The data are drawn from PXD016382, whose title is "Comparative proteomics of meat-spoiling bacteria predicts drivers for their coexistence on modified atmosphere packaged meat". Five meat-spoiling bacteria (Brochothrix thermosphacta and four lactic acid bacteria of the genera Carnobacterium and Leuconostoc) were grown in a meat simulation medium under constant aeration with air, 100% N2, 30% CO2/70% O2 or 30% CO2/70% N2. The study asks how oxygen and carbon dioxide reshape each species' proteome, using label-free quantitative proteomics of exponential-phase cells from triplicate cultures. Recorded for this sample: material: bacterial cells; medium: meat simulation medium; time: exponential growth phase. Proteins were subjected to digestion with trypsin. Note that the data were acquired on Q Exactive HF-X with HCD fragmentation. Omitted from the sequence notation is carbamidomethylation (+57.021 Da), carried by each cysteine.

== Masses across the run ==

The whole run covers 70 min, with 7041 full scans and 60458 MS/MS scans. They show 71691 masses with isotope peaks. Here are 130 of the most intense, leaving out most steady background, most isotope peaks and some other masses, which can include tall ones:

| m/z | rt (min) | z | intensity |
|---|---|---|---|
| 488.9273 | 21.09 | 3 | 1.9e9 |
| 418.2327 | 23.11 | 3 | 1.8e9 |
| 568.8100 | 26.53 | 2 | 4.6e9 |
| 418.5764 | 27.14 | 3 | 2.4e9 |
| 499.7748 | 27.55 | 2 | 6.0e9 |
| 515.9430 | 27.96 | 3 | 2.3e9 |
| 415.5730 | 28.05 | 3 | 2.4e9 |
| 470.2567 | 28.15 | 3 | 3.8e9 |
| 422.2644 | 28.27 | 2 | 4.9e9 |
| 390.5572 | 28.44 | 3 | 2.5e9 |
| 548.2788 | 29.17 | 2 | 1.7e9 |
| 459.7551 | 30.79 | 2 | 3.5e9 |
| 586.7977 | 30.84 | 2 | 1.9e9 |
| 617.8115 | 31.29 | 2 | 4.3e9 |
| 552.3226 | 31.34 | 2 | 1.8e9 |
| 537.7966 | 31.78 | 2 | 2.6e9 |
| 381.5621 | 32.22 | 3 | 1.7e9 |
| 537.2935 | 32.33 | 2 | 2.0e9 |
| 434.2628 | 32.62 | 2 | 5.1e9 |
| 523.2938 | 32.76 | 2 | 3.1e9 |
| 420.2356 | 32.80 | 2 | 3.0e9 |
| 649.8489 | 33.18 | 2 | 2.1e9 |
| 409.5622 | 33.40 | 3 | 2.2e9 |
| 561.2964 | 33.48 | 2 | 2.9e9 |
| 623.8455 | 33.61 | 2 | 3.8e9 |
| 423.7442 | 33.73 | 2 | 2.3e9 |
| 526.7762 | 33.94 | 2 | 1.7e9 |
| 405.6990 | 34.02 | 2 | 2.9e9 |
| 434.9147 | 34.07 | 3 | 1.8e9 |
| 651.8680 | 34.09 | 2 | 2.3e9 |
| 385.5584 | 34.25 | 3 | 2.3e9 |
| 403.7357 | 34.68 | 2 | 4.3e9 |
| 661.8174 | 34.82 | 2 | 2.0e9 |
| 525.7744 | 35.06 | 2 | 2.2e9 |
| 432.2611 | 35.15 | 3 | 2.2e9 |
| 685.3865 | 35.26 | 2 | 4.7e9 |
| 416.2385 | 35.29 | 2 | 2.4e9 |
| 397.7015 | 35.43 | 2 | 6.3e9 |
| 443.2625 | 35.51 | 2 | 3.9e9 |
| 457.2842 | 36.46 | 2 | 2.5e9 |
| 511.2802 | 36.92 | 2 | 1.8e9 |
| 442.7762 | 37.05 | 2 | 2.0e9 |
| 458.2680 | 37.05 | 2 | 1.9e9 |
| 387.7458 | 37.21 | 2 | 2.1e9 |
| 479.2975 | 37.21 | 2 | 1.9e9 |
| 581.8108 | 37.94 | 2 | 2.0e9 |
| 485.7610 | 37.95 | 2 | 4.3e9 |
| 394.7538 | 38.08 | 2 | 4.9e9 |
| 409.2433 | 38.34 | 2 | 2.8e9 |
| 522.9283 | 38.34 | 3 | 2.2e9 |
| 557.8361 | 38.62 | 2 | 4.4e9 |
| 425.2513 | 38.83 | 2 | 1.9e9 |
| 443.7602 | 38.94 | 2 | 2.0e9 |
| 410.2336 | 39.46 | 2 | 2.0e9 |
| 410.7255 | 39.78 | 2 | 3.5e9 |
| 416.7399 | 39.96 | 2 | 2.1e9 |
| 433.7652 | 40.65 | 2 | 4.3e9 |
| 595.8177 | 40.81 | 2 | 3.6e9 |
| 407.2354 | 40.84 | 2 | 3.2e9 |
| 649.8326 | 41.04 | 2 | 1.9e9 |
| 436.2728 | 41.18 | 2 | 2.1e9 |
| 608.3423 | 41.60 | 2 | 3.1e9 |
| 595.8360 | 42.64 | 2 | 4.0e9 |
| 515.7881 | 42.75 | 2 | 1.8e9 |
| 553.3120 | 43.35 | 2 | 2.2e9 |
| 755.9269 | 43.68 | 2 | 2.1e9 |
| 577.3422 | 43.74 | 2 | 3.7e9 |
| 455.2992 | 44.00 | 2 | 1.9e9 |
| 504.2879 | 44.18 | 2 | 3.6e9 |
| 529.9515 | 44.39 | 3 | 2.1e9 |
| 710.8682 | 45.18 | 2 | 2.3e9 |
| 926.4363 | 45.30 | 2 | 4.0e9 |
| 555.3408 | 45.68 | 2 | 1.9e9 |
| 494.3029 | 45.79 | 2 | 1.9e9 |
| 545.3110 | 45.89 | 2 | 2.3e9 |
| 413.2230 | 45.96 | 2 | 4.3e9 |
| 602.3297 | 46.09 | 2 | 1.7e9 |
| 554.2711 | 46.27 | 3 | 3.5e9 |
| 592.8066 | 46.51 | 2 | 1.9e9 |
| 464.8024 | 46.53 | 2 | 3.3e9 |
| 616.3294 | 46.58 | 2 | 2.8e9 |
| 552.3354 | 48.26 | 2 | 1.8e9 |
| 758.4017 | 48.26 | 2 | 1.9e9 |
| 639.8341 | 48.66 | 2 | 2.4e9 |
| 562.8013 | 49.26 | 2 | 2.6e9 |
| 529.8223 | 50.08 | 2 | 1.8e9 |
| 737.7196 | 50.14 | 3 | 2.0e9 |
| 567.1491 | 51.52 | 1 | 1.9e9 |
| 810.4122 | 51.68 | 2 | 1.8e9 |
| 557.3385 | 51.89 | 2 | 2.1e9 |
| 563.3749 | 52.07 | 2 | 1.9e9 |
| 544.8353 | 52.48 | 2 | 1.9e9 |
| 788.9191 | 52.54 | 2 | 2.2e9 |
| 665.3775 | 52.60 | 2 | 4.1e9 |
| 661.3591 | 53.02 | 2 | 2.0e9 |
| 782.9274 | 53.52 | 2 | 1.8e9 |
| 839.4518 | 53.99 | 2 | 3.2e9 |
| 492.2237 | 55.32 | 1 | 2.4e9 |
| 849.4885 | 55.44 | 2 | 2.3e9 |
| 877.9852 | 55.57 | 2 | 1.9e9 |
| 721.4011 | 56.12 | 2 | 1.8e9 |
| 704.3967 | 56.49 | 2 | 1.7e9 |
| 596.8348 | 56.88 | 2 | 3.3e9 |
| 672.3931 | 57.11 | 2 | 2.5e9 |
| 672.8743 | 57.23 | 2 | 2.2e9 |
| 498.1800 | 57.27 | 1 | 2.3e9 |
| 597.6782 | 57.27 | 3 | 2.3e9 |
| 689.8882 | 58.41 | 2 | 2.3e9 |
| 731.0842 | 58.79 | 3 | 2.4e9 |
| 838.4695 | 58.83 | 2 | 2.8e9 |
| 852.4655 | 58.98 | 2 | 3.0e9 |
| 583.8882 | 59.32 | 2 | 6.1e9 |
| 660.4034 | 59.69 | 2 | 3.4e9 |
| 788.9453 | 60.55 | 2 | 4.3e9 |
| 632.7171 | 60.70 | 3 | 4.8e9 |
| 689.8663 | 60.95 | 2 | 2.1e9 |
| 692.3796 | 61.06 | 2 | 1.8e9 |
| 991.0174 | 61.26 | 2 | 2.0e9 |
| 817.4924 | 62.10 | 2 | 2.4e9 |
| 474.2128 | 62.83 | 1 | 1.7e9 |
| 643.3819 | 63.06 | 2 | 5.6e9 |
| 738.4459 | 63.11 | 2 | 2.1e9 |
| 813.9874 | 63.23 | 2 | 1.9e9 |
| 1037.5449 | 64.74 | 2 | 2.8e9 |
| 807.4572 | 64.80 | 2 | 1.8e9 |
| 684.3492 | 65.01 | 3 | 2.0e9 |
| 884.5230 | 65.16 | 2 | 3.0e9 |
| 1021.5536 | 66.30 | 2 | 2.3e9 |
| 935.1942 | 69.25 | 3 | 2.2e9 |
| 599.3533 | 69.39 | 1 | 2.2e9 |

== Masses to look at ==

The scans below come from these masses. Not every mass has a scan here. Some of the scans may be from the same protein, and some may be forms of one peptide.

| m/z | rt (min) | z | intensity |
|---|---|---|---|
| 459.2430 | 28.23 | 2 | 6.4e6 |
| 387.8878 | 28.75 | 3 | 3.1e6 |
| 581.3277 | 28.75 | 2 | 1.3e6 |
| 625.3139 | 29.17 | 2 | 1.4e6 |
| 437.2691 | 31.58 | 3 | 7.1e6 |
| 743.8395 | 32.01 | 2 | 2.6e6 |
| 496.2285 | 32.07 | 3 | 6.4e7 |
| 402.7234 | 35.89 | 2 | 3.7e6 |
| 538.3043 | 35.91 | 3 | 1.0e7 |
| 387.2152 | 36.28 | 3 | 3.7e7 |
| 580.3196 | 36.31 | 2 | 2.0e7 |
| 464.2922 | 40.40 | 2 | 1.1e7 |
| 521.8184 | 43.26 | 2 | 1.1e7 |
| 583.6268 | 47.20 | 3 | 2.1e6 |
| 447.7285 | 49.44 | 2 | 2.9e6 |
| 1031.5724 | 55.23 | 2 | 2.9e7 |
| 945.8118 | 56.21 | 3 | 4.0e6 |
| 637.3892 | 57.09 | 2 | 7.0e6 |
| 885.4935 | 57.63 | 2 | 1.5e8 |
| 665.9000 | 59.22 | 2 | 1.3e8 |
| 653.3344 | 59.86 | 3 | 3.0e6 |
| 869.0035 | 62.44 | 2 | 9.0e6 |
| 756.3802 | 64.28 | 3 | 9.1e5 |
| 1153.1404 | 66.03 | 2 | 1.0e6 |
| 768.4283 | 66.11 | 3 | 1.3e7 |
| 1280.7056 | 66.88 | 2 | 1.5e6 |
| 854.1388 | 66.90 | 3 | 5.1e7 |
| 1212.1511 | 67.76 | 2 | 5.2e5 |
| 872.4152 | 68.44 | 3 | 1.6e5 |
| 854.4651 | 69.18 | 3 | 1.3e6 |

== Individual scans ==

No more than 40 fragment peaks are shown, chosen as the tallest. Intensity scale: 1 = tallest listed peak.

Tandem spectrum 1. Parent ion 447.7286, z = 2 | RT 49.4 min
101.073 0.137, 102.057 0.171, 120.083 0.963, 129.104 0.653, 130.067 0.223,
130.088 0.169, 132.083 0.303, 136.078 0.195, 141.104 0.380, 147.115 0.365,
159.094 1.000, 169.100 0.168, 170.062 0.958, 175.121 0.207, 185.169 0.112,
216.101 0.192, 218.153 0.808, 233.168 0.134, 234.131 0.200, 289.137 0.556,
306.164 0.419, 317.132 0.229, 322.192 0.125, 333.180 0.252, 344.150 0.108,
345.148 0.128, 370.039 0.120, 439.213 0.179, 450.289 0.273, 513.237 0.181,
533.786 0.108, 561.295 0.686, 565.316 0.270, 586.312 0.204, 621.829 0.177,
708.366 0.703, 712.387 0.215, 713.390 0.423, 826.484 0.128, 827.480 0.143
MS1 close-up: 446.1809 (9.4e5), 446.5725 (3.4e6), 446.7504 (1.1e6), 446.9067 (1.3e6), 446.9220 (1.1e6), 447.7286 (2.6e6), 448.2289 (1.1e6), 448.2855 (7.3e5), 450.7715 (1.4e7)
Peptide: WFLDDAK
Match probability: 99%
Protein: Alpha/beta hydrolase (CNY62_04730, A0A1D2LPD7)
Labelled peaks:
159.094	W immonium
120.083	F immonium
218.153	y2
708.366	y6
561.295	y5
129.104	y1-H2O
306.164	a2
147.115	y1
333.180	y3
439.213	precursor-NH3²⁺
130.088	y1-NH3
344.150	internal-LDD

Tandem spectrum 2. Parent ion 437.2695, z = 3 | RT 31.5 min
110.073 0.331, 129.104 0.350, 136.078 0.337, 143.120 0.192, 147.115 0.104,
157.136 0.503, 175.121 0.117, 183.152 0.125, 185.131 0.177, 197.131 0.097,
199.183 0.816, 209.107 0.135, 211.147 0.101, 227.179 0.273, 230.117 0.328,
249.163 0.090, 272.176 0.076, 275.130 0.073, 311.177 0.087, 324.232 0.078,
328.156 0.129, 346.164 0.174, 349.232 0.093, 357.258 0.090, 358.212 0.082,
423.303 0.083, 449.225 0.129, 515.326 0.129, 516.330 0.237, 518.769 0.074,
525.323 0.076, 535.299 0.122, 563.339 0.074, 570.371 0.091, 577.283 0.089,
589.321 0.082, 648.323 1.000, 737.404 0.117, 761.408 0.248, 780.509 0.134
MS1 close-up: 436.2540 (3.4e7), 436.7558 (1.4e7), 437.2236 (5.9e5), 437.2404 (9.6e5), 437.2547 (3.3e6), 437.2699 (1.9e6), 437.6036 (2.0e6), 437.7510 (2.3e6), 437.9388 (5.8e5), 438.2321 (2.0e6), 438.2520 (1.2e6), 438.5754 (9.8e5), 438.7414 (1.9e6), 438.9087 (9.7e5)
Peptide: ALAHHPLLVKPN
Match probability: 80%
Protein: Tagatose-6-phosphate kinase (pfkB, A0A1D2KNP4), if the peptide is right
Labelled peaks:
157.136	a2
110.073	H immonium
230.117	y2
185.131	b2
780.509	y7
570.371	y5
423.303	internal-PLLV
358.212	y3
324.232	internal-PLL
563.339	y10²⁺

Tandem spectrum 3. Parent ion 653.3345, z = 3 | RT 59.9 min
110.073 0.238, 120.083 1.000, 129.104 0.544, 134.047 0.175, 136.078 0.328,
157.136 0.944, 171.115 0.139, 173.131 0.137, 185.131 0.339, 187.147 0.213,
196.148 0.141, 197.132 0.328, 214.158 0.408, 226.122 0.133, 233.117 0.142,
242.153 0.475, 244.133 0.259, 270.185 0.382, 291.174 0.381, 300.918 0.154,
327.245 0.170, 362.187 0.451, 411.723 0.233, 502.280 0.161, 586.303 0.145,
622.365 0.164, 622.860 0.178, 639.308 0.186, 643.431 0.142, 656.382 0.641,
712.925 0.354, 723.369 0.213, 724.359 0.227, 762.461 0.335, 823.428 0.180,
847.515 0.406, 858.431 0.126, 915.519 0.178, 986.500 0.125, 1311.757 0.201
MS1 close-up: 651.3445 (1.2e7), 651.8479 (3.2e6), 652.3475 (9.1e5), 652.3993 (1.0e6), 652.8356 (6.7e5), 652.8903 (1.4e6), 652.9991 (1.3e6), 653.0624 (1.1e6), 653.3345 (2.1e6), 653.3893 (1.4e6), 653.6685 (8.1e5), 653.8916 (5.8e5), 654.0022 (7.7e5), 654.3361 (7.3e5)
Peptide: QLFTNHVMSFLDKYVD as its M+1 isotope
Match probability: 90%
Protein: Alpha/beta hydrolase (CNY62_04730, A0A1D2LPD7)
Labelled peaks:
120.083	F immonium
242.153	b2
362.187	b6-H2O²⁺
214.158	a2
136.078	Y immonium
110.073	H immonium
411.723	b7-H2O²⁺
724.359	b6-NH3
723.369	b6-H2O
639.308	y5
823.428	b7-NH3
134.047	y1
586.303	b5-H2O
233.117	y2
986.500	y8

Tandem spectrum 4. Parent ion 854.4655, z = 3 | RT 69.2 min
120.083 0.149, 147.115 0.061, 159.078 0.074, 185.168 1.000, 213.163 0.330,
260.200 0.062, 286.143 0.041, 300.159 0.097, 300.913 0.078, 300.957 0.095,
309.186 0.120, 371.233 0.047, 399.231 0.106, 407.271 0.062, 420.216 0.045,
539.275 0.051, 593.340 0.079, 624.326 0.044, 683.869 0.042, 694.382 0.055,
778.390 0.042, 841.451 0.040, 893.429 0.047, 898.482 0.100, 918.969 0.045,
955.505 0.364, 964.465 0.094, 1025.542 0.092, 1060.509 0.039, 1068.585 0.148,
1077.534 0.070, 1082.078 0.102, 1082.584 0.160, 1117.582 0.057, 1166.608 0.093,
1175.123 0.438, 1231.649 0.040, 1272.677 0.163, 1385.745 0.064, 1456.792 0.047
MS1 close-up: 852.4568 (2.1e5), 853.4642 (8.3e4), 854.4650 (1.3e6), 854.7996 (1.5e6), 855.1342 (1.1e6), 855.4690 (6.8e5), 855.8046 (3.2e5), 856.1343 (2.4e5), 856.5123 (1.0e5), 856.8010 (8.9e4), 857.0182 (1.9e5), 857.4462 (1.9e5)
Peptide: VLN[Deamidated]ALNVENHALGFLGGFTGEFIK
Match probability: 98%
Protein: Tagatose-6-phosphate kinase (pfkB, A0A1D2KNP4)
Labelled peaks:
185.168	a2
1175.123	y22²⁺
955.505	y9
213.163	b2
1272.677	y12
1082.584	y20²⁺ M+1
120.083	F immonium
1068.585	y10
399.231	b4
1082.078	y20²⁺
898.482	y8
300.159	internal-LN[Deamidated]A
1166.608	y22-NH3²⁺
1025.542	y19²⁺
593.340	y5
159.078	internal-TG
1385.745	y13
260.200	y2
407.271	y3
147.115	y1
1117.582	y21²⁺
694.382	y6
1456.792	y14
371.233	a4
918.969	y17²⁺
1231.649	y23²⁺
841.451	y7

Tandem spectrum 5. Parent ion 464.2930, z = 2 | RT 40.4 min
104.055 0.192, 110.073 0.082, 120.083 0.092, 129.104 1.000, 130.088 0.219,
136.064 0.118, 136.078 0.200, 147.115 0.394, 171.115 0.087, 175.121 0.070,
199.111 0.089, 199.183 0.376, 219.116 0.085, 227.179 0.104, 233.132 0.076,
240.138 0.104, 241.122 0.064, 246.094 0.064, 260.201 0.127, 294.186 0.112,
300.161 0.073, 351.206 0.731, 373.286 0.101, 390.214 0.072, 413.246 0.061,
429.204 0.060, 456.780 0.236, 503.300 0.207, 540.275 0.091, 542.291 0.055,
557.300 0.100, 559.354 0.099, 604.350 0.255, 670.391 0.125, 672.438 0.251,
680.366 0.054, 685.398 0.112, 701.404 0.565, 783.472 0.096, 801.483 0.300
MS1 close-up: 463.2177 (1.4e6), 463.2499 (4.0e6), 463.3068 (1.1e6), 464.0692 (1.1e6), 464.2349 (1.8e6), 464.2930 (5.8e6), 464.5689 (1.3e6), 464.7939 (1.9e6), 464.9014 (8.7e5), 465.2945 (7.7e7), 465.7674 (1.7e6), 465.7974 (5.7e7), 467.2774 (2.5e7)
Peptide: LLPTIQSR
Match probability: 90%
Protein: DNA polymerase III clamp loader delta' subunit (holB, A0A2X0Q3U7)
Labelled peaks:
351.206	y6²⁺
701.404	y6
199.183	a2
604.350	y5
503.300	y4
227.179	b2
390.214	y3
175.121	y1

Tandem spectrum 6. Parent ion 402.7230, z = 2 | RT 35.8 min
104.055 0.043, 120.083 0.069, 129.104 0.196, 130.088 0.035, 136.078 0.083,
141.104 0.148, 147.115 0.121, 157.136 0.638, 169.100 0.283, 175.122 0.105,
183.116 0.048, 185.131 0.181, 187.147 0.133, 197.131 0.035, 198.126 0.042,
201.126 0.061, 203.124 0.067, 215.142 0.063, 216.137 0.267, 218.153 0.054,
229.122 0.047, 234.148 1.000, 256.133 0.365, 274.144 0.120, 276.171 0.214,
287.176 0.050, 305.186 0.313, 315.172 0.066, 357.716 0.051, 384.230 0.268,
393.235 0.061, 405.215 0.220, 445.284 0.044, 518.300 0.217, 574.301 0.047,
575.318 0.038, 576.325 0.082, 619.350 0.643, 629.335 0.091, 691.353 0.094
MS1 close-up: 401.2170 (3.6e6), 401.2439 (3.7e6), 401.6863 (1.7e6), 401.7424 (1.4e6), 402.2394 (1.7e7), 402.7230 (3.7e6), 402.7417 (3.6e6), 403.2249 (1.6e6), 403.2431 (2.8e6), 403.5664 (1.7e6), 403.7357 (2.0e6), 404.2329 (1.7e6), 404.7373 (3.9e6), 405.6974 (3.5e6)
Peptide: LDMAGVAK
Match probability: 90%
Protein: Alpha/beta hydrolase (CNY62_04730, A0A1D2LPD7)
Labelled peaks:
129.104	y1-H2O
147.115	y1
691.353	y7
576.325	y6
201.126	a2
218.153	y2
229.122	b2
445.284	y5
104.055	M immonium
130.088	y1-NH3

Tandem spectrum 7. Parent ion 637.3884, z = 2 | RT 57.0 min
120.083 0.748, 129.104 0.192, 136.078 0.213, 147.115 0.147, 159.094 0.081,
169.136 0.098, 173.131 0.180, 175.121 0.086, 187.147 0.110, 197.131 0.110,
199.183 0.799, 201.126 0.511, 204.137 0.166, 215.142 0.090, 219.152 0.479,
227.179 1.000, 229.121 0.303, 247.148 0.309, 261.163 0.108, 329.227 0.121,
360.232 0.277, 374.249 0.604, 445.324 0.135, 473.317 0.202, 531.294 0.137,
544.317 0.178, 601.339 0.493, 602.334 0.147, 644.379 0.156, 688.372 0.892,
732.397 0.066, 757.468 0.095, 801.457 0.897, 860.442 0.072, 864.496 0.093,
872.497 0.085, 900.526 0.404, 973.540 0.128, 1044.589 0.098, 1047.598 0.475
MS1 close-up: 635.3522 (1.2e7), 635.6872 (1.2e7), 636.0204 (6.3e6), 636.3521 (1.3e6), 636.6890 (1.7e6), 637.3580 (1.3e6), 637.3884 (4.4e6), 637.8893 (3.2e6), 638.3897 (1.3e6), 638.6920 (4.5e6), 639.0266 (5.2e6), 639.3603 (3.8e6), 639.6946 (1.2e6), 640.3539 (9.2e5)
Peptide: LLFVLSGPSGVGK
Match probability: 99%
Protein: Guanylate kinase (gmk, A0A1D2LYA5)
Labelled peaks:
227.179	b2
801.457	y9
688.372	y8
199.183	a2
120.083	F immonium
374.249	b3
201.126	internal-LS
601.339	y7
219.152	internal-FV-CO
1047.598	y11
900.526	y10
247.148	internal-FV
360.232	y4
473.317	b4
129.104	y1-H2O
173.131	internal-LS-CO
544.317	y6
204.137	y2
147.115	y1
445.324	a4
261.163	internal-LF

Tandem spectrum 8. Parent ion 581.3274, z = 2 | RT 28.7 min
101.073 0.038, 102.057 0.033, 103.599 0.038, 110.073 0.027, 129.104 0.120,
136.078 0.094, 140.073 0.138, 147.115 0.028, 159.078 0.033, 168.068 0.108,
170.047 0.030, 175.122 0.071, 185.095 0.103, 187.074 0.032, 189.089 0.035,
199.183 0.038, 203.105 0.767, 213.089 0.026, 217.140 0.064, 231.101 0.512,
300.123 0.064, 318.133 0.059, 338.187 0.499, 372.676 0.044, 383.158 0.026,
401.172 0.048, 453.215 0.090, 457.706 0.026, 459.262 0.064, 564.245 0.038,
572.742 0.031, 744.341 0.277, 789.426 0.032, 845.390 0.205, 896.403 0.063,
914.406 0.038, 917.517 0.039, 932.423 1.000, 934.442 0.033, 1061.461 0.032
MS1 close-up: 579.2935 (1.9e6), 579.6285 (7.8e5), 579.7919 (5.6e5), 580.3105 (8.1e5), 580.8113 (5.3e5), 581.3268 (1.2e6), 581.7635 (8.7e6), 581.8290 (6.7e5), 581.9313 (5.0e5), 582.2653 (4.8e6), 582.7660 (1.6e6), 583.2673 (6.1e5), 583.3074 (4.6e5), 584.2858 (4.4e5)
Peptide: MLKQDALNTK
Match probability: 90%
Protein: DNA polymerase III clamp loader delta' subunit (holB, A0A2X0Q3U7)
Labelled peaks:
217.140	a2
459.262	y8²⁺
917.517	y8
789.426	y7
147.115	y1

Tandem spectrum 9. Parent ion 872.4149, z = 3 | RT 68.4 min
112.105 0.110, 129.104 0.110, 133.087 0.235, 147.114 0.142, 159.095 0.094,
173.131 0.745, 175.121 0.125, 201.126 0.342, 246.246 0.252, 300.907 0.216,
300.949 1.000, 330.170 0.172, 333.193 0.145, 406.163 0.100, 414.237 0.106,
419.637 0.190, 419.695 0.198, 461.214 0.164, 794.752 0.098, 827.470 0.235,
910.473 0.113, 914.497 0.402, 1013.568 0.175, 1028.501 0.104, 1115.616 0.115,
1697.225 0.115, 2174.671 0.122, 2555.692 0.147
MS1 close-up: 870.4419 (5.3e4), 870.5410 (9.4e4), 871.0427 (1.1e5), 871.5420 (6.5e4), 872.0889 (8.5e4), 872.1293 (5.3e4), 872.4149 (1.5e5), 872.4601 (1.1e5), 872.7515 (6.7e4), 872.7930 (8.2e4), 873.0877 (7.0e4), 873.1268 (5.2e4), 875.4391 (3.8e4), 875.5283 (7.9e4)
Peptide: no confident match

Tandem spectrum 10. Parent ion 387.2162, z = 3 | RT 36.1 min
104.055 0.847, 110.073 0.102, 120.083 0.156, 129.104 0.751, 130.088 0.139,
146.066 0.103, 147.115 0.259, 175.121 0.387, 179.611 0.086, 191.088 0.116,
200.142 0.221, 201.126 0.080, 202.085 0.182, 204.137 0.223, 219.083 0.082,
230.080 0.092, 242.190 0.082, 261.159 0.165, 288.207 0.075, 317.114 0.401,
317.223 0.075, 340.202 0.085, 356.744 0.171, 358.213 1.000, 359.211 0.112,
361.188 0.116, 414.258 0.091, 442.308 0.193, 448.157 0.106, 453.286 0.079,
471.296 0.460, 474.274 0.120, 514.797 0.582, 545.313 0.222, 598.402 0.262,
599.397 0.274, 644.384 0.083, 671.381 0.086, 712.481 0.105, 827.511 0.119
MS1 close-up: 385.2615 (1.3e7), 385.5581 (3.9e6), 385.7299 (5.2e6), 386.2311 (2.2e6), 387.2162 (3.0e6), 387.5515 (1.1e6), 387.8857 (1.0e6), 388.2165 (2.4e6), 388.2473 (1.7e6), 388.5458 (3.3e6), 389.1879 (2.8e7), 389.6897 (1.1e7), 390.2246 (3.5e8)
Peptide: MSNDIKLPGGK
Match probability: 99%
Protein: Tagatose-6-phosphate kinase (pfkB, A0A1D2KNP4)
Labelled peaks:
358.213	y4
104.055	M immonium
129.104	y1-H2O
514.797	y10²⁺
471.296	y5
317.114	internal-SND
599.397	y6
147.115	y1
204.137	y2
202.085	internal-SN
356.744	y7²⁺
261.159	y3
130.088	y1-NH3
827.511	y8
191.088	a2
448.157	b4
712.481	y7
230.080	internal-ND
414.258	y8²⁺
179.611	y4²⁺
340.202	y4-H2O
219.083	b2
242.190	internal-IK

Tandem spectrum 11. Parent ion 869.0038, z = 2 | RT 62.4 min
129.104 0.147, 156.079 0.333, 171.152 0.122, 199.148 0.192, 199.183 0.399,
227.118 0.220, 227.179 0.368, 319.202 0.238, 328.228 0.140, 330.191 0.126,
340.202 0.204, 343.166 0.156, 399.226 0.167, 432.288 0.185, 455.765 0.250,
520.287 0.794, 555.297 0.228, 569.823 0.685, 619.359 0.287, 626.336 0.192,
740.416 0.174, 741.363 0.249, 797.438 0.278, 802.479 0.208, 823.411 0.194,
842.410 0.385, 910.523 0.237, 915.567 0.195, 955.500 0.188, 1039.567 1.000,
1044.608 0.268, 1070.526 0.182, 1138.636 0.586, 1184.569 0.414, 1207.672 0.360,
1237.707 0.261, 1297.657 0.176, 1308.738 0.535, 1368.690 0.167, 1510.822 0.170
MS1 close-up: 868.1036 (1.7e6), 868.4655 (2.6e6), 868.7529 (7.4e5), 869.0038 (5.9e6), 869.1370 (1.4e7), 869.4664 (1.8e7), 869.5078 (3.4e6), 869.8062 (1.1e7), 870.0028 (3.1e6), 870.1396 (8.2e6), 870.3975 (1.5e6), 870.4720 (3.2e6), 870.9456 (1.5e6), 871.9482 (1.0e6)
Peptide: LLTTTYEIEQILTAK
Match probability: 99%
Protein: DNA polymerase III clamp loader delta' subunit (holB, A0A2X0Q3U7)
Labelled peaks:
199.183	a2
227.179	b2
1207.672	y10
1044.608	y9
319.202	y3
802.479	y7
915.567	y8
432.288	y4
1510.822	y13
129.104	y1-H2O
328.228	b3

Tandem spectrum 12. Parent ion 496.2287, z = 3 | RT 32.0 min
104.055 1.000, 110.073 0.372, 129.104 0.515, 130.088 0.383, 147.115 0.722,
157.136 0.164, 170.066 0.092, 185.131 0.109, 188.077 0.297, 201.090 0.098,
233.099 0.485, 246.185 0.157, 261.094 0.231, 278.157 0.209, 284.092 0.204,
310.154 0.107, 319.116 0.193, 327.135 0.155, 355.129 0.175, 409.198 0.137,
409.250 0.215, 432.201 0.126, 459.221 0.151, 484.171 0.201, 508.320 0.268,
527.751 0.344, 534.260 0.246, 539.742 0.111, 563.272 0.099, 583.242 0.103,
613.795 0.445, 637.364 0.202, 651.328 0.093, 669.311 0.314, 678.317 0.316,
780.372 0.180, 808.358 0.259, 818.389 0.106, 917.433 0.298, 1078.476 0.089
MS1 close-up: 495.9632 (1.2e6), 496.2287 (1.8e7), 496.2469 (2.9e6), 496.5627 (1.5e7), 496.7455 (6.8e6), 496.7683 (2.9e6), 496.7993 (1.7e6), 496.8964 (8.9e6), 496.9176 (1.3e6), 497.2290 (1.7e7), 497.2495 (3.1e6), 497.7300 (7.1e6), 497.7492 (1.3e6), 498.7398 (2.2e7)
Peptide: METAHHEIEMMK
Match probability: 99%
Protein: Guanylate kinase (gmk, A0A1D2LYA5)
Labelled peaks:
104.055	M immonium
147.115	y1
129.104	y1-H2O
233.099	a2
613.795	y10²⁺
130.088	y1-NH3
110.073	H immonium
527.751	y8²⁺
678.317	y11²⁺
669.311	y11-H2O²⁺
917.433	y7
261.094	b2
278.157	y2
780.372	y6
459.221	y7²⁺
409.198	y3
539.742	b9²⁺
310.154	internal-TAH
563.272	y9²⁺
651.328	y5
1078.476	b9

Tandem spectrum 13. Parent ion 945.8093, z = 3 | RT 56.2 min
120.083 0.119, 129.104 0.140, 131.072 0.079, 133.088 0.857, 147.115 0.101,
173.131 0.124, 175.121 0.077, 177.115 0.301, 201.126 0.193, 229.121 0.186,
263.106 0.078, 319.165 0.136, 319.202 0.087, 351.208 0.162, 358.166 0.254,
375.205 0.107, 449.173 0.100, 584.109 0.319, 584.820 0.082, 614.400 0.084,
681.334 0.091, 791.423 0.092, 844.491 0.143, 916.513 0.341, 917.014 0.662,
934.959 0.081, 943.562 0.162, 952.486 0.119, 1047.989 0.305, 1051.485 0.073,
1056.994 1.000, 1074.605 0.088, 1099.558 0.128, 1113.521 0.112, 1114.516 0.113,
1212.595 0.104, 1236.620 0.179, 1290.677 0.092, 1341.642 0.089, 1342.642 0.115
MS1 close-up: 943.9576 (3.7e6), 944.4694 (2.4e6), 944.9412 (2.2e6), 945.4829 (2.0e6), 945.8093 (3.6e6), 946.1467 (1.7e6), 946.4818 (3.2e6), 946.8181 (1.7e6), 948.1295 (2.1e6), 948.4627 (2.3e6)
Peptide: VVAHLTQSSSEAIEMAQDEWFVEAR as its M+2 isotope
Match probability: 25%
Protein: DNA polymerase III clamp loader delta' subunit (holB, A0A2X0Q3U7), if the peptide is right
Labelled peaks:
358.166	y3-NH3
229.121	y4-NH3²⁺
120.083	F immonium
375.205	y3
175.121	y1
1051.485	y8

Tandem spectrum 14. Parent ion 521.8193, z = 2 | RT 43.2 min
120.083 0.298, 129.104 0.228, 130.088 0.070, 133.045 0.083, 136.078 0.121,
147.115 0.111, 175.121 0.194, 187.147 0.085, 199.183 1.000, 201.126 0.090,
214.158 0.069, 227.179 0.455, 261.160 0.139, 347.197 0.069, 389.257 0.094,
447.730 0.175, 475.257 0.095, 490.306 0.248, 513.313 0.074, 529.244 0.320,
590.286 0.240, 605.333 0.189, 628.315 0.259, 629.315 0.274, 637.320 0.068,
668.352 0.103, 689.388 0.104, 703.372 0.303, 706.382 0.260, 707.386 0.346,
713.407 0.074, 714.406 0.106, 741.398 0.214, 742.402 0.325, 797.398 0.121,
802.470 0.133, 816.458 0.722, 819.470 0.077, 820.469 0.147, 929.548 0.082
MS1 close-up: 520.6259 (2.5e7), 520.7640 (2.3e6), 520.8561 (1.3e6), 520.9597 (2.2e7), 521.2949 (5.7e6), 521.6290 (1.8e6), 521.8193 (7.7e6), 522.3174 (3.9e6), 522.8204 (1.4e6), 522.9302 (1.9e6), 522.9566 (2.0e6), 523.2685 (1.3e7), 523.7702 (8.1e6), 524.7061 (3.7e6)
Peptide: IIIIDQAEK
Match probability: 99%
Protein: DNA polymerase III clamp loader delta' subunit (holB, A0A2X0Q3U7)
Labelled peaks:
199.183	a2
816.458	y7
227.179	b2
703.372	y6
590.286	y5
129.104	y1-H2O
147.115	y1
475.257	y4
929.548	y8
130.088	y1-NH3
347.197	y3
Looks chimeric with: ERNEVLLTDTTLR (3+), giving y1 175.121, y3 389.257, y4 490.306, b4 529.244, y5 605.333, b5 628.315, y6 706.382, b6 741.398, y7 819.470

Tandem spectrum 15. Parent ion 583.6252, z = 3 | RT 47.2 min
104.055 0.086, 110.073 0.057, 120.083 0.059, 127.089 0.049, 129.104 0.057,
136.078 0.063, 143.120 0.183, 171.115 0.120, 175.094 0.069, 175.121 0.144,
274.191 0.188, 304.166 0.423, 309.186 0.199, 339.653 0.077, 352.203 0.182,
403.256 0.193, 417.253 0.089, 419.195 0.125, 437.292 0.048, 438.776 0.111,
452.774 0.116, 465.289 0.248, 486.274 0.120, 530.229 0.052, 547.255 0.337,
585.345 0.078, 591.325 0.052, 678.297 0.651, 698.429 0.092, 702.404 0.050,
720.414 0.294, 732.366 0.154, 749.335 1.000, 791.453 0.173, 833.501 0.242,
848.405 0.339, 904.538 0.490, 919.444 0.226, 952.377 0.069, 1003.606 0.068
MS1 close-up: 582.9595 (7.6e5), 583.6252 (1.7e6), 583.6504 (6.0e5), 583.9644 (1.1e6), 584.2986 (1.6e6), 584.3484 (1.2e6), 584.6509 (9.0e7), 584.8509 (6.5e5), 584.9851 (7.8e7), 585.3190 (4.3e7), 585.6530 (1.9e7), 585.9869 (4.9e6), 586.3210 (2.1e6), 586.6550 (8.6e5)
Peptide: MYHDAGYNVLVPDVR
Match probability: 90%
Protein: Alpha/beta hydrolase (CNY62_04730, A0A1D2LPD7)
Labelled peaks:
274.191	y2
175.121	y1
486.274	y4
698.429	y6
104.055	M immonium
585.345	y5
952.377	b8
136.078	Y immonium
110.073	H immonium

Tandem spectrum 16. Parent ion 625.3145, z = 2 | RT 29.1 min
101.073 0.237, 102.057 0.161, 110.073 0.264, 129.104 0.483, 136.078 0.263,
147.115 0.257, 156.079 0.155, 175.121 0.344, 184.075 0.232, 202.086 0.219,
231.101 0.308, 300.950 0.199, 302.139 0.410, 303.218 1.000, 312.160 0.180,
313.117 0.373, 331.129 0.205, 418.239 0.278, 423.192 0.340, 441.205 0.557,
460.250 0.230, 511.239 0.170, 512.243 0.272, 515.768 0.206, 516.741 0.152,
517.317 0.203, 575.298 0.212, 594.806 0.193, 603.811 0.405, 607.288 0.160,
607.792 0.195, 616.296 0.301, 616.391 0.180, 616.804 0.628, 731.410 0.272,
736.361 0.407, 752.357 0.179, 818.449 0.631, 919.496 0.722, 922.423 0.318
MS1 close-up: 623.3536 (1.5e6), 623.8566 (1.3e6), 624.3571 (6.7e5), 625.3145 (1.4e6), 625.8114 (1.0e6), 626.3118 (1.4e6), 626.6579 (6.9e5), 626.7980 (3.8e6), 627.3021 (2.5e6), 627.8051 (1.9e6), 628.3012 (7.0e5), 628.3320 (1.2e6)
Peptide: [Carbamyl]-GTETSDVVDKR
Match probability: 85%
Protein: Guanylate kinase (gmk, A0A1D2LYA5)
Labelled peaks:
303.218	y2
919.496	y8
818.449	y7
616.804	precursor-NH3²⁺
302.139	internal-SDV
313.117	b3-H2O
175.121	y1
231.101	internal-TE
731.410	y6
184.075	b2-H2O
460.250	y8²⁺
202.086	b2
575.298	y10²⁺
515.768	y9-H2O²⁺
331.129	b3
517.317	y4
616.391	y5
102.057	E immonium

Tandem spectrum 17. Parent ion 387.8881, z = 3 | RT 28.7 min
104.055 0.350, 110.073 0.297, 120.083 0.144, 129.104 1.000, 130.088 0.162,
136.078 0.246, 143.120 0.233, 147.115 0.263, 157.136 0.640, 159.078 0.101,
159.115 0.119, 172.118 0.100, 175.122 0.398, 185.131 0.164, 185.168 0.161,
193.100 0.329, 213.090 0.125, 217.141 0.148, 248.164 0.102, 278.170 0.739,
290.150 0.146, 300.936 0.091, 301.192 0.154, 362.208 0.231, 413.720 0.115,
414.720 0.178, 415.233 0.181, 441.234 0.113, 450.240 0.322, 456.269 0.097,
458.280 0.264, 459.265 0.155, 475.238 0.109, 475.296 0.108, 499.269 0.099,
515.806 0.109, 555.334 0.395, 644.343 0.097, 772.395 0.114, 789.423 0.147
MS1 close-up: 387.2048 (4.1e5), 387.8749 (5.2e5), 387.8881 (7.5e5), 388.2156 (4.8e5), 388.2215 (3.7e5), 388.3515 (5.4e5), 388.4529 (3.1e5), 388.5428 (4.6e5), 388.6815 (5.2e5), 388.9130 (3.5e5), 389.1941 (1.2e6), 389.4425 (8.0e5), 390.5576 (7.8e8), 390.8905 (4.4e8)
Same neutral mass as scan 8, at another charge and at about the same time. The peaks in common include that scan's y1, y7 and y8²⁺.
Peptide: MLKQDALNTK
Match probability: 99%
Protein: DNA polymerase III clamp loader delta' subunit (holB, A0A2X0Q3U7)
Labelled peaks:
129.104	y1-H2O
104.055	M immonium
147.115	y1
362.208	y3
130.088	y1-NH3
459.265	y8²⁺
217.141	a2
789.423	y7
772.395	y7-NH3
515.806	y9²⁺
475.296	y4
248.164	y2
499.269	b9-H2O²⁺

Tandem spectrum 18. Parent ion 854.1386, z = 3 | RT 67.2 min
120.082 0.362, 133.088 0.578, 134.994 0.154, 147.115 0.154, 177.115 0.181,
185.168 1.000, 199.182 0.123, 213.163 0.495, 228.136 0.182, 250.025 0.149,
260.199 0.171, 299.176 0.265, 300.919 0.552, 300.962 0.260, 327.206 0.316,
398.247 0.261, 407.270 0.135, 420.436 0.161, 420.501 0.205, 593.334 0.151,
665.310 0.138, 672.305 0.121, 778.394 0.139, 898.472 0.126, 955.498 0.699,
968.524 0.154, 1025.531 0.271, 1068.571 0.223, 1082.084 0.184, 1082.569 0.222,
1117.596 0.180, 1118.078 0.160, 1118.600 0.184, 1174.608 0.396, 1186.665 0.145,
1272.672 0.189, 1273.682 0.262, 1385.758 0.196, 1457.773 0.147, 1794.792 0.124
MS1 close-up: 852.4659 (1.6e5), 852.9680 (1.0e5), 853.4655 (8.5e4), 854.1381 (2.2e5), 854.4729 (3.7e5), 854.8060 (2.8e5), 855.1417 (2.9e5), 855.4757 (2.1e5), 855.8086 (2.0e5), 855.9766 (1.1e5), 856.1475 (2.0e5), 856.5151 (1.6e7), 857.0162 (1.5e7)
Against scan 4, the neutral mass is about 0.98 Da lighter. Recurring here: scan 4's y8, y9, y10, y12, y13, y19²⁺, y20²⁺ and y21²⁺. Moved by the same mass, divided by the ion's charge: scan 4's b4 to 398.247, y22²⁺ to 1174.608.
Peptide: VLNALNVENHALGFLGGFTGEFIK
Match probability: 99%
Protein: Tagatose-6-phosphate kinase (pfkB, A0A1D2KNP4)
Labelled peaks:
185.168	a2
955.498	y9
213.163	b2
1174.608	y22²⁺
120.082	F immonium
327.206	b3
1025.531	y19²⁺
299.176	internal-LNA
1273.682	y12 M+1
398.247	b4
1068.571	y10
1385.758	y13
1272.672	y12
1082.084	y20²⁺
228.136	internal-LN
1117.596	y21²⁺
260.199	y2
147.115	y1
968.524	y18²⁺
593.334	y5
407.270	y3
898.472	y8

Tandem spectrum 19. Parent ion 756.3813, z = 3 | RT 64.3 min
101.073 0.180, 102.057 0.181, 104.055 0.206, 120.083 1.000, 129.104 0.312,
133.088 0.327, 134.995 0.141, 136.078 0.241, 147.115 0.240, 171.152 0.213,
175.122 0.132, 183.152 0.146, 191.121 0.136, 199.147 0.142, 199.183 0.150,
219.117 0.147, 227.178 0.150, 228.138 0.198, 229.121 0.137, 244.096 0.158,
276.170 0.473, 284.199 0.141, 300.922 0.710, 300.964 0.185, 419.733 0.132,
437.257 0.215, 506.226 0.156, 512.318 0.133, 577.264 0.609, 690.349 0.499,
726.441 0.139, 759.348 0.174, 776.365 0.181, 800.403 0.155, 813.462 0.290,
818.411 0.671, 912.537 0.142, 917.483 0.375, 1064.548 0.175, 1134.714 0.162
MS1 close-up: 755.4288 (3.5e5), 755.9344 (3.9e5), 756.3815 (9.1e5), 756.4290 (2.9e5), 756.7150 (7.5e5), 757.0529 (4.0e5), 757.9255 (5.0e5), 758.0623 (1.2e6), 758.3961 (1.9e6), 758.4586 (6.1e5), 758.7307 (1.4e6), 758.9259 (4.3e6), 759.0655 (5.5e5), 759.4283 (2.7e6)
Peptide: QTLNDFGIANEFVQIADDTR
Match probability: 90%
Protein: Tagatose-6-phosphate kinase (pfkB, A0A1D2KNP4)
Labelled peaks:
120.083	F immonium
818.411	y7
577.264	y5
690.349	y6
276.170	y2
917.483	y8
228.138	internal-LN
102.057	E immonium
776.365	b7
101.073	a1
1064.548	y9
244.096	internal-NE
506.226	y4
800.403	y7-H2O
175.122	y1

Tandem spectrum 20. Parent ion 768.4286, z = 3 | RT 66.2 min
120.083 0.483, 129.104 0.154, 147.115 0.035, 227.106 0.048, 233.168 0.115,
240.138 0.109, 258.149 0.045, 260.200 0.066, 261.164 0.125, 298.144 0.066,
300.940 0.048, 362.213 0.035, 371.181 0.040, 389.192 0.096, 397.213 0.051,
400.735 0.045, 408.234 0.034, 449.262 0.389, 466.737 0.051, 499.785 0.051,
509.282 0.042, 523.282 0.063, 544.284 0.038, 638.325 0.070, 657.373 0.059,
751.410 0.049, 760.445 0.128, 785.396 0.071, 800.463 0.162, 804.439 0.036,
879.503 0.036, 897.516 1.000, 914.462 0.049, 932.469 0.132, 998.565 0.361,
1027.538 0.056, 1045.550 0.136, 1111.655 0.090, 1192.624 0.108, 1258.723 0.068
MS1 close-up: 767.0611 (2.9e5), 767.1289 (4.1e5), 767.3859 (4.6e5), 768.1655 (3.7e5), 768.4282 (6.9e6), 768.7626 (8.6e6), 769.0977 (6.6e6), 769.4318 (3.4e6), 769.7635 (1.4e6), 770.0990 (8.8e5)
Peptide: EKMPEAVFIFLTPPNLSELK
Match probability: 99%
Protein: Guanylate kinase (gmk, A0A1D2LYA5)
Labelled peaks:
897.516	y8
120.083	F immonium
449.262	y8²⁺
998.565	y9
800.463	y7
129.104	y1-H2O
1045.550	b9
932.469	b8
261.164	internal-FI
233.168	internal-FI-CO
240.138	b2-H2O
1192.624	b10
389.192	b3
1111.655	y10
785.396	b7
638.325	internal-PPNLSE
1258.723	y11
298.144	internal-PEA
260.200	y2
523.282	b9²⁺
657.373	internal-PEAVFI
1027.538	b9-H2O
397.213	internal-PEAV
466.737	b8²⁺
499.785	y9²⁺
914.462	b8-H2O
227.106	internal-PE
400.735	y7²⁺
258.149	b2
509.282	internal-PPNLS
371.181	b3-H2O
544.284	internal-PEAVF
879.503	y8-H2O
362.213	internal-FLT
147.115	y1
408.234	internal-FIF

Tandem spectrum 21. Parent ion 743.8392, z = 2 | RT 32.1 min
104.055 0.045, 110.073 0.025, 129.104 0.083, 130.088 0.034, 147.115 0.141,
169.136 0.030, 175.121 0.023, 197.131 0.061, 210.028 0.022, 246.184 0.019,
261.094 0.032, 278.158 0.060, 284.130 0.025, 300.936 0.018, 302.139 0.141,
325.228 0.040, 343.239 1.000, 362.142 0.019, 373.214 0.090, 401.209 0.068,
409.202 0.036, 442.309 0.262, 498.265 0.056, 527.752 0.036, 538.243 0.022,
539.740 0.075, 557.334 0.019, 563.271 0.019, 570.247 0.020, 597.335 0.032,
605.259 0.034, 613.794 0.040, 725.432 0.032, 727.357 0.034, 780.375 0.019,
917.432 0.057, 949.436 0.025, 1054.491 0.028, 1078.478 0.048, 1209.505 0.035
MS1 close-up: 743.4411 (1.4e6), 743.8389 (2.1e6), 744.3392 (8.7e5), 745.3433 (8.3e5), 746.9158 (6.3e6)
Same neutral mass as scan 12, in a different charge state and at about the same time. The peaks in common include that scan's y1, y2, y3, y6, y7, y8²⁺, y9²⁺ and y10²⁺.
Peptide: METAHHEIEMMK
Match probability: 99%
Protein: Guanylate kinase (gmk, A0A1D2LYA5)
Labelled peaks:
147.115	y1
302.139	internal-ETA
129.104	y1-H2O
539.740	b9²⁺
278.158	y2
917.432	y7
1078.478	b9
104.055	M immonium
613.794	y10²⁺
527.752	y8²⁺
409.202	y3
130.088	y1-NH3
605.259	b10²⁺
261.094	b2
1054.491	y8
110.073	H immonium
949.436	b8
284.130	internal-ETA-H2O
538.243	y4
570.247	b5
362.142	b3
563.271	y9²⁺
780.375	y6

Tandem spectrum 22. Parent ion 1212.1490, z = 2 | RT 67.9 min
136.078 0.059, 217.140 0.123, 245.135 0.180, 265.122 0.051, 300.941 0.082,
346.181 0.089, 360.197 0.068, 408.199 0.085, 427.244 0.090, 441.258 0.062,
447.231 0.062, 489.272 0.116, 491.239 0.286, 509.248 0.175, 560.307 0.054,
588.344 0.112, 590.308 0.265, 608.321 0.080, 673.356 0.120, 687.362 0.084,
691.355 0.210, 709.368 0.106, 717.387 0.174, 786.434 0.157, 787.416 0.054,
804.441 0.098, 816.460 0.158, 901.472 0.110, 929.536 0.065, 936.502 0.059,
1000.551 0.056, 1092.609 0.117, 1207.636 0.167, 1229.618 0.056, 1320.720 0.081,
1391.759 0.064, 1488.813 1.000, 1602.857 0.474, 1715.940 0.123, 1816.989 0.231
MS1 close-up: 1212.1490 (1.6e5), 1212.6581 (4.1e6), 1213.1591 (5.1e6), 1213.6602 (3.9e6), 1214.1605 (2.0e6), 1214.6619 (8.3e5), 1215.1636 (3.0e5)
Peptide: none found

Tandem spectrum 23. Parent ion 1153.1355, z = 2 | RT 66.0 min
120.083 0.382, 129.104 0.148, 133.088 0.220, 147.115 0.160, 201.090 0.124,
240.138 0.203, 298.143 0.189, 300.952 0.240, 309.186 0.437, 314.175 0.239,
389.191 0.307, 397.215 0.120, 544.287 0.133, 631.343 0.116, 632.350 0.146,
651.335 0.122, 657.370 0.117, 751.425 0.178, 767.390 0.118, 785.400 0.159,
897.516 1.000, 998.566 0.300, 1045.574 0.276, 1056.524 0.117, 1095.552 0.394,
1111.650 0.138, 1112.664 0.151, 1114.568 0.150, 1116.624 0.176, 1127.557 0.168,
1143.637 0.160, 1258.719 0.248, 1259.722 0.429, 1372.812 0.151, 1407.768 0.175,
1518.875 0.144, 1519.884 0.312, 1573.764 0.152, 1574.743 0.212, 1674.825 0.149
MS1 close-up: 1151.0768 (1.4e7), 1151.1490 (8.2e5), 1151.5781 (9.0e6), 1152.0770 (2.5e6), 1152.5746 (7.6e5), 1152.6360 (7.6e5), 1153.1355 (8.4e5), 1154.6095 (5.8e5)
Peptide: EKMPEAVFIFLTPPNLSELK as its M+2 isotope
Match probability: 90%
Protein: Guanylate kinase (gmk, A0A1D2LYA5)
Labelled peaks:
897.516	y8
1259.722	y11 M+1
120.083	F immonium
1519.884	y13 M+1
389.191	b3
998.566	y9
1258.719	y11
240.138	b2-H2O
298.143	internal-PEA
751.425	y13-NH3²⁺
147.115	y1
785.400	b7
129.104	y1-H2O
1518.875	y13
1111.650	y10
544.287	internal-PEAVF
397.215	internal-PEAV
767.390	b7-H2O
657.370	internal-PEAVFI

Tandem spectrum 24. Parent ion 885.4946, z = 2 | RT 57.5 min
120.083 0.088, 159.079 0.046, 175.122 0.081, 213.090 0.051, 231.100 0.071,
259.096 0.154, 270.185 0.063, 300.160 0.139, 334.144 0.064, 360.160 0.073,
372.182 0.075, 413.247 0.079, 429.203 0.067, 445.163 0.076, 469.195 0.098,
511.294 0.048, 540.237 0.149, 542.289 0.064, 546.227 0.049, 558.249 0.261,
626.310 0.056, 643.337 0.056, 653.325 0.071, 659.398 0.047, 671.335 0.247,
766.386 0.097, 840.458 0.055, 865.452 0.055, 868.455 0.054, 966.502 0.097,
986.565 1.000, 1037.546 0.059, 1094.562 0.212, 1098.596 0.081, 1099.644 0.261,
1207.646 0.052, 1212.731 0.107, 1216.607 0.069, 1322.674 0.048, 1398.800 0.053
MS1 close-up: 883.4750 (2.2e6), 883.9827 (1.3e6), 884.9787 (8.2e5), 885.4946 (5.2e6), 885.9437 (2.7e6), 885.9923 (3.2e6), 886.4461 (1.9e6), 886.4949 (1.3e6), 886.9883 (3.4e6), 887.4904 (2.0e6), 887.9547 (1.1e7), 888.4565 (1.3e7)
Peptide: EEIDALIPTVNVTEVK
Match probability: 90%
Protein: Tagatose-6-phosphate kinase (pfkB, A0A1D2KNP4)
Labelled peaks:
986.565	y9
558.249	b5
1099.644	y10
671.335	b6
259.096	b2
540.237	b5-H2O
300.160	internal-IDA
1212.731	y11
469.195	b4-H2O
413.247	internal-IDAL
372.182	b3
653.325	b6-H2O
231.100	a2
429.203	internal-EIDA
643.337	a6
1398.800	y13
511.294	internal-PTVNV
Looks chimeric with: ETFADLGATVSDNFGVK (2+), giving y7 766.386, y8 865.452, y9 966.502, y10 1037.546, y11 1094.562, y12 1207.646, y13 1322.674

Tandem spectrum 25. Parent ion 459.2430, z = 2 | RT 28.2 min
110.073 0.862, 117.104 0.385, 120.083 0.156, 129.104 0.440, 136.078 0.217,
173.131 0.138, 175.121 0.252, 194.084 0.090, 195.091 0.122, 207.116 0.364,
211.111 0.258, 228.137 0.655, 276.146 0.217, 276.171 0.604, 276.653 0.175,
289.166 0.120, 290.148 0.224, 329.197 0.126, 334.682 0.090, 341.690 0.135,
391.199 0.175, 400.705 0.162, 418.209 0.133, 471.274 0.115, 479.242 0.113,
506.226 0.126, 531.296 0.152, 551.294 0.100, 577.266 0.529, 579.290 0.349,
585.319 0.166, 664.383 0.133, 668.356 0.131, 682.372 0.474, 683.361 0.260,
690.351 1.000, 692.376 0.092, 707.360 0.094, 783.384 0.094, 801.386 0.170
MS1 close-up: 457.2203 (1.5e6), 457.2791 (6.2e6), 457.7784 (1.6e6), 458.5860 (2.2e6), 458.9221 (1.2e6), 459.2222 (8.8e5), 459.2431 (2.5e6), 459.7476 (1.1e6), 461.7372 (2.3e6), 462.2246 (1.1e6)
Compared with scan 19, this peptide measures about 1349.65 Da lighter. Recurring here: that scan's y1, y2, y4, y5 and y6.
Peptide: VQIADDTR
Match probability: 99%
Protein: Tagatose-6-phosphate kinase (pfkB, A0A1D2KNP4)
Labelled peaks:
690.351	y6
228.137	b2
276.171	y2
577.266	y5
211.111	b2-NH3
175.121	y1
391.199	y3
801.386	y7-NH3
400.705	y7-H2O²⁺
506.226	y4

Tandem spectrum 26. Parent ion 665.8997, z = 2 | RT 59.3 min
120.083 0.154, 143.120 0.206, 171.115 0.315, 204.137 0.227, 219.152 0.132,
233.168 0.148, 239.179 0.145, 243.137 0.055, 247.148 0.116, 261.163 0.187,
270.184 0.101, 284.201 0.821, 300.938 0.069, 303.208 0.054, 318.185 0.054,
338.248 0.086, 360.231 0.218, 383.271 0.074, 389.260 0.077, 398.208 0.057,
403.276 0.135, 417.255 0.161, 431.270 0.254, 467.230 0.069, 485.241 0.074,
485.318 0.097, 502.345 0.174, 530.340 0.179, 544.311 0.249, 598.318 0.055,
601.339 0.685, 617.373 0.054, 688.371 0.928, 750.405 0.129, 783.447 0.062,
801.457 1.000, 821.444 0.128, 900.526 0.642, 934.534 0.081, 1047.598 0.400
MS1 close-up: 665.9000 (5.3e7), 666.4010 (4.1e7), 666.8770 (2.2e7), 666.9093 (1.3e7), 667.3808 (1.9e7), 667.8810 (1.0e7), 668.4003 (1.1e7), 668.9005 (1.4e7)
Compared with scan 7, the neutral mass is about 57.02 Da heavier. Recurring here: scan 7's y2, y4, y6, y7, y8, y9, y10 and y11. Moved by the same mass: that scan's b2 to 284.201 (b3 here), b3 to 431.270 (b4 here), b4 to 530.340 (b5 here).
Peptide: GLLFVLSGPSGVGK
Match probability: 99%
Protein: Guanylate kinase (gmk, A0A1D2LYA5)
Labelled peaks:
801.457	y9
688.371	y8
284.201	b3
601.339	y7
900.526	y10
1047.598	y11
171.115	b2
431.270	b4
544.311	y6
204.137	y2
360.231	y4
143.120	a2
261.163	internal-LF
530.340	b5
502.345	a5
120.083	F immonium
233.168	internal-LF-CO
403.276	a4
219.152	internal-FV-CO
247.148	internal-FV
783.447	y9-H2O
398.208	internal-PSGVG
303.208	y3
Looks chimeric with: GVIEIAPLAYMR (2+), giving b3 270.184, y6 750.405, y7 821.444, y8 934.534

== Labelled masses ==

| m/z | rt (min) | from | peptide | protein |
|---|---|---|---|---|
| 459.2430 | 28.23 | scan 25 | VQIADDTR | pfkB |
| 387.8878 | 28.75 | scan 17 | MLKQDALNTK | holB |
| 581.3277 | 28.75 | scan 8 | MLKQDALNTK | holB |
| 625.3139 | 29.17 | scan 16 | [Carbamyl]-GTETSDVVDKR | gmk |
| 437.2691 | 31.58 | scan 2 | ALAHHPLLVKPN (uncertain) | pfkB, if the peptide is right |
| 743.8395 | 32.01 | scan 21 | METAHHEIEMMK | gmk |
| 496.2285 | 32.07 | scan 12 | METAHHEIEMMK | gmk |
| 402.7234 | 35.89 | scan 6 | LDMAGVAK | Alpha/beta hydrolase (A0A1D2LPD7) |
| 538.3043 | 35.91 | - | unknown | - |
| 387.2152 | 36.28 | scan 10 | MSNDIKLPGGK | pfkB |
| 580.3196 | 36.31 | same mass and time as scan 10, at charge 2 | MSNDIKLPGGK | pfkB |
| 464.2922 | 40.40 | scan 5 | LLPTIQSR | holB |
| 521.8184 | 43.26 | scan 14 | IIIIDQAEK | holB |
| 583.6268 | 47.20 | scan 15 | MYHDAGYNVLVPDVR | Alpha/beta hydrolase (A0A1D2LPD7) |
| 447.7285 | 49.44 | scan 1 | WFLDDAK | Alpha/beta hydrolase (A0A1D2LPD7) |
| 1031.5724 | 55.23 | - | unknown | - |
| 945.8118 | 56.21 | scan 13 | VVAHLTQSSSEAIEMAQDEWFVEAR as its M+2 isotope (only a guess) | holB, if the peptide is right |
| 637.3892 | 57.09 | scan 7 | LLFVLSGPSGVGK | gmk |
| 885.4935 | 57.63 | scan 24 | EEIDALIPTVNVTEVK | pfkB |
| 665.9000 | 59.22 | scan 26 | GLLFVLSGPSGVGK | gmk |
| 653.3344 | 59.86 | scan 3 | QLFTNHVMSFLDKYVD as its M+1 isotope | Alpha/beta hydrolase (A0A1D2LPD7) |
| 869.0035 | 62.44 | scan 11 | LLTTTYEIEQILTAK | holB |
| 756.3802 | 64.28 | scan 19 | QTLNDFGIANEFVQIADDTR | pfkB |
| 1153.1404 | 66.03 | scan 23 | EKMPEAVFIFLTPPNLSELK as its M+2 isotope | gmk |
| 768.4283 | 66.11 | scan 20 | EKMPEAVFIFLTPPNLSELK | gmk |
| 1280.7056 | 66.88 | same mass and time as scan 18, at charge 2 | VLNALNVENHALGFLGGFTGEFIK | pfkB |
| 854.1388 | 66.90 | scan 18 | VLNALNVENHALGFLGGFTGEFIK | pfkB |
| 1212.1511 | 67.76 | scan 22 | unknown | - |
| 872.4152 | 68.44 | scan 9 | unknown | - |
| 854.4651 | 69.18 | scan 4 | VLN[Deamidated]ALNVENHALGFLGGFTGEFIK | pfkB |

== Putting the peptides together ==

- Scans 1, 3, 6 and 15: 4 peptides of Alpha/beta hydrolase (CNY62_04730, A0A1D2LPD7). These scans cover residues 58-64, 104-126 and 296-311 of its 311 residues.
- Scans 4, 10, 18, 19, 24 and 25: 5 peptides of Tagatose-6-phosphate kinase (pfkB, A0A1D2KNP4). These scans cover residues 28-38, 45-88 and 289-304 of its 307 residues. Scan 2 may belong here too.
- Scans 5, 8, 11, 14 and 17: 4 peptides of DNA polymerase III clamp loader delta' subunit (holB, A0A2X0Q3U7). These scans cover residues 114-122, 154-161 and 283-307 of its 332 residues. Scan 13 may belong here too.
- Scans 7, 12, 16, 20, 21, 23 and 26: 5 peptides of Guanylate kinase (gmk, A0A1D2LYA5). These scans cover residues 5-18, 113-132 and 139-161 of its 206 residues.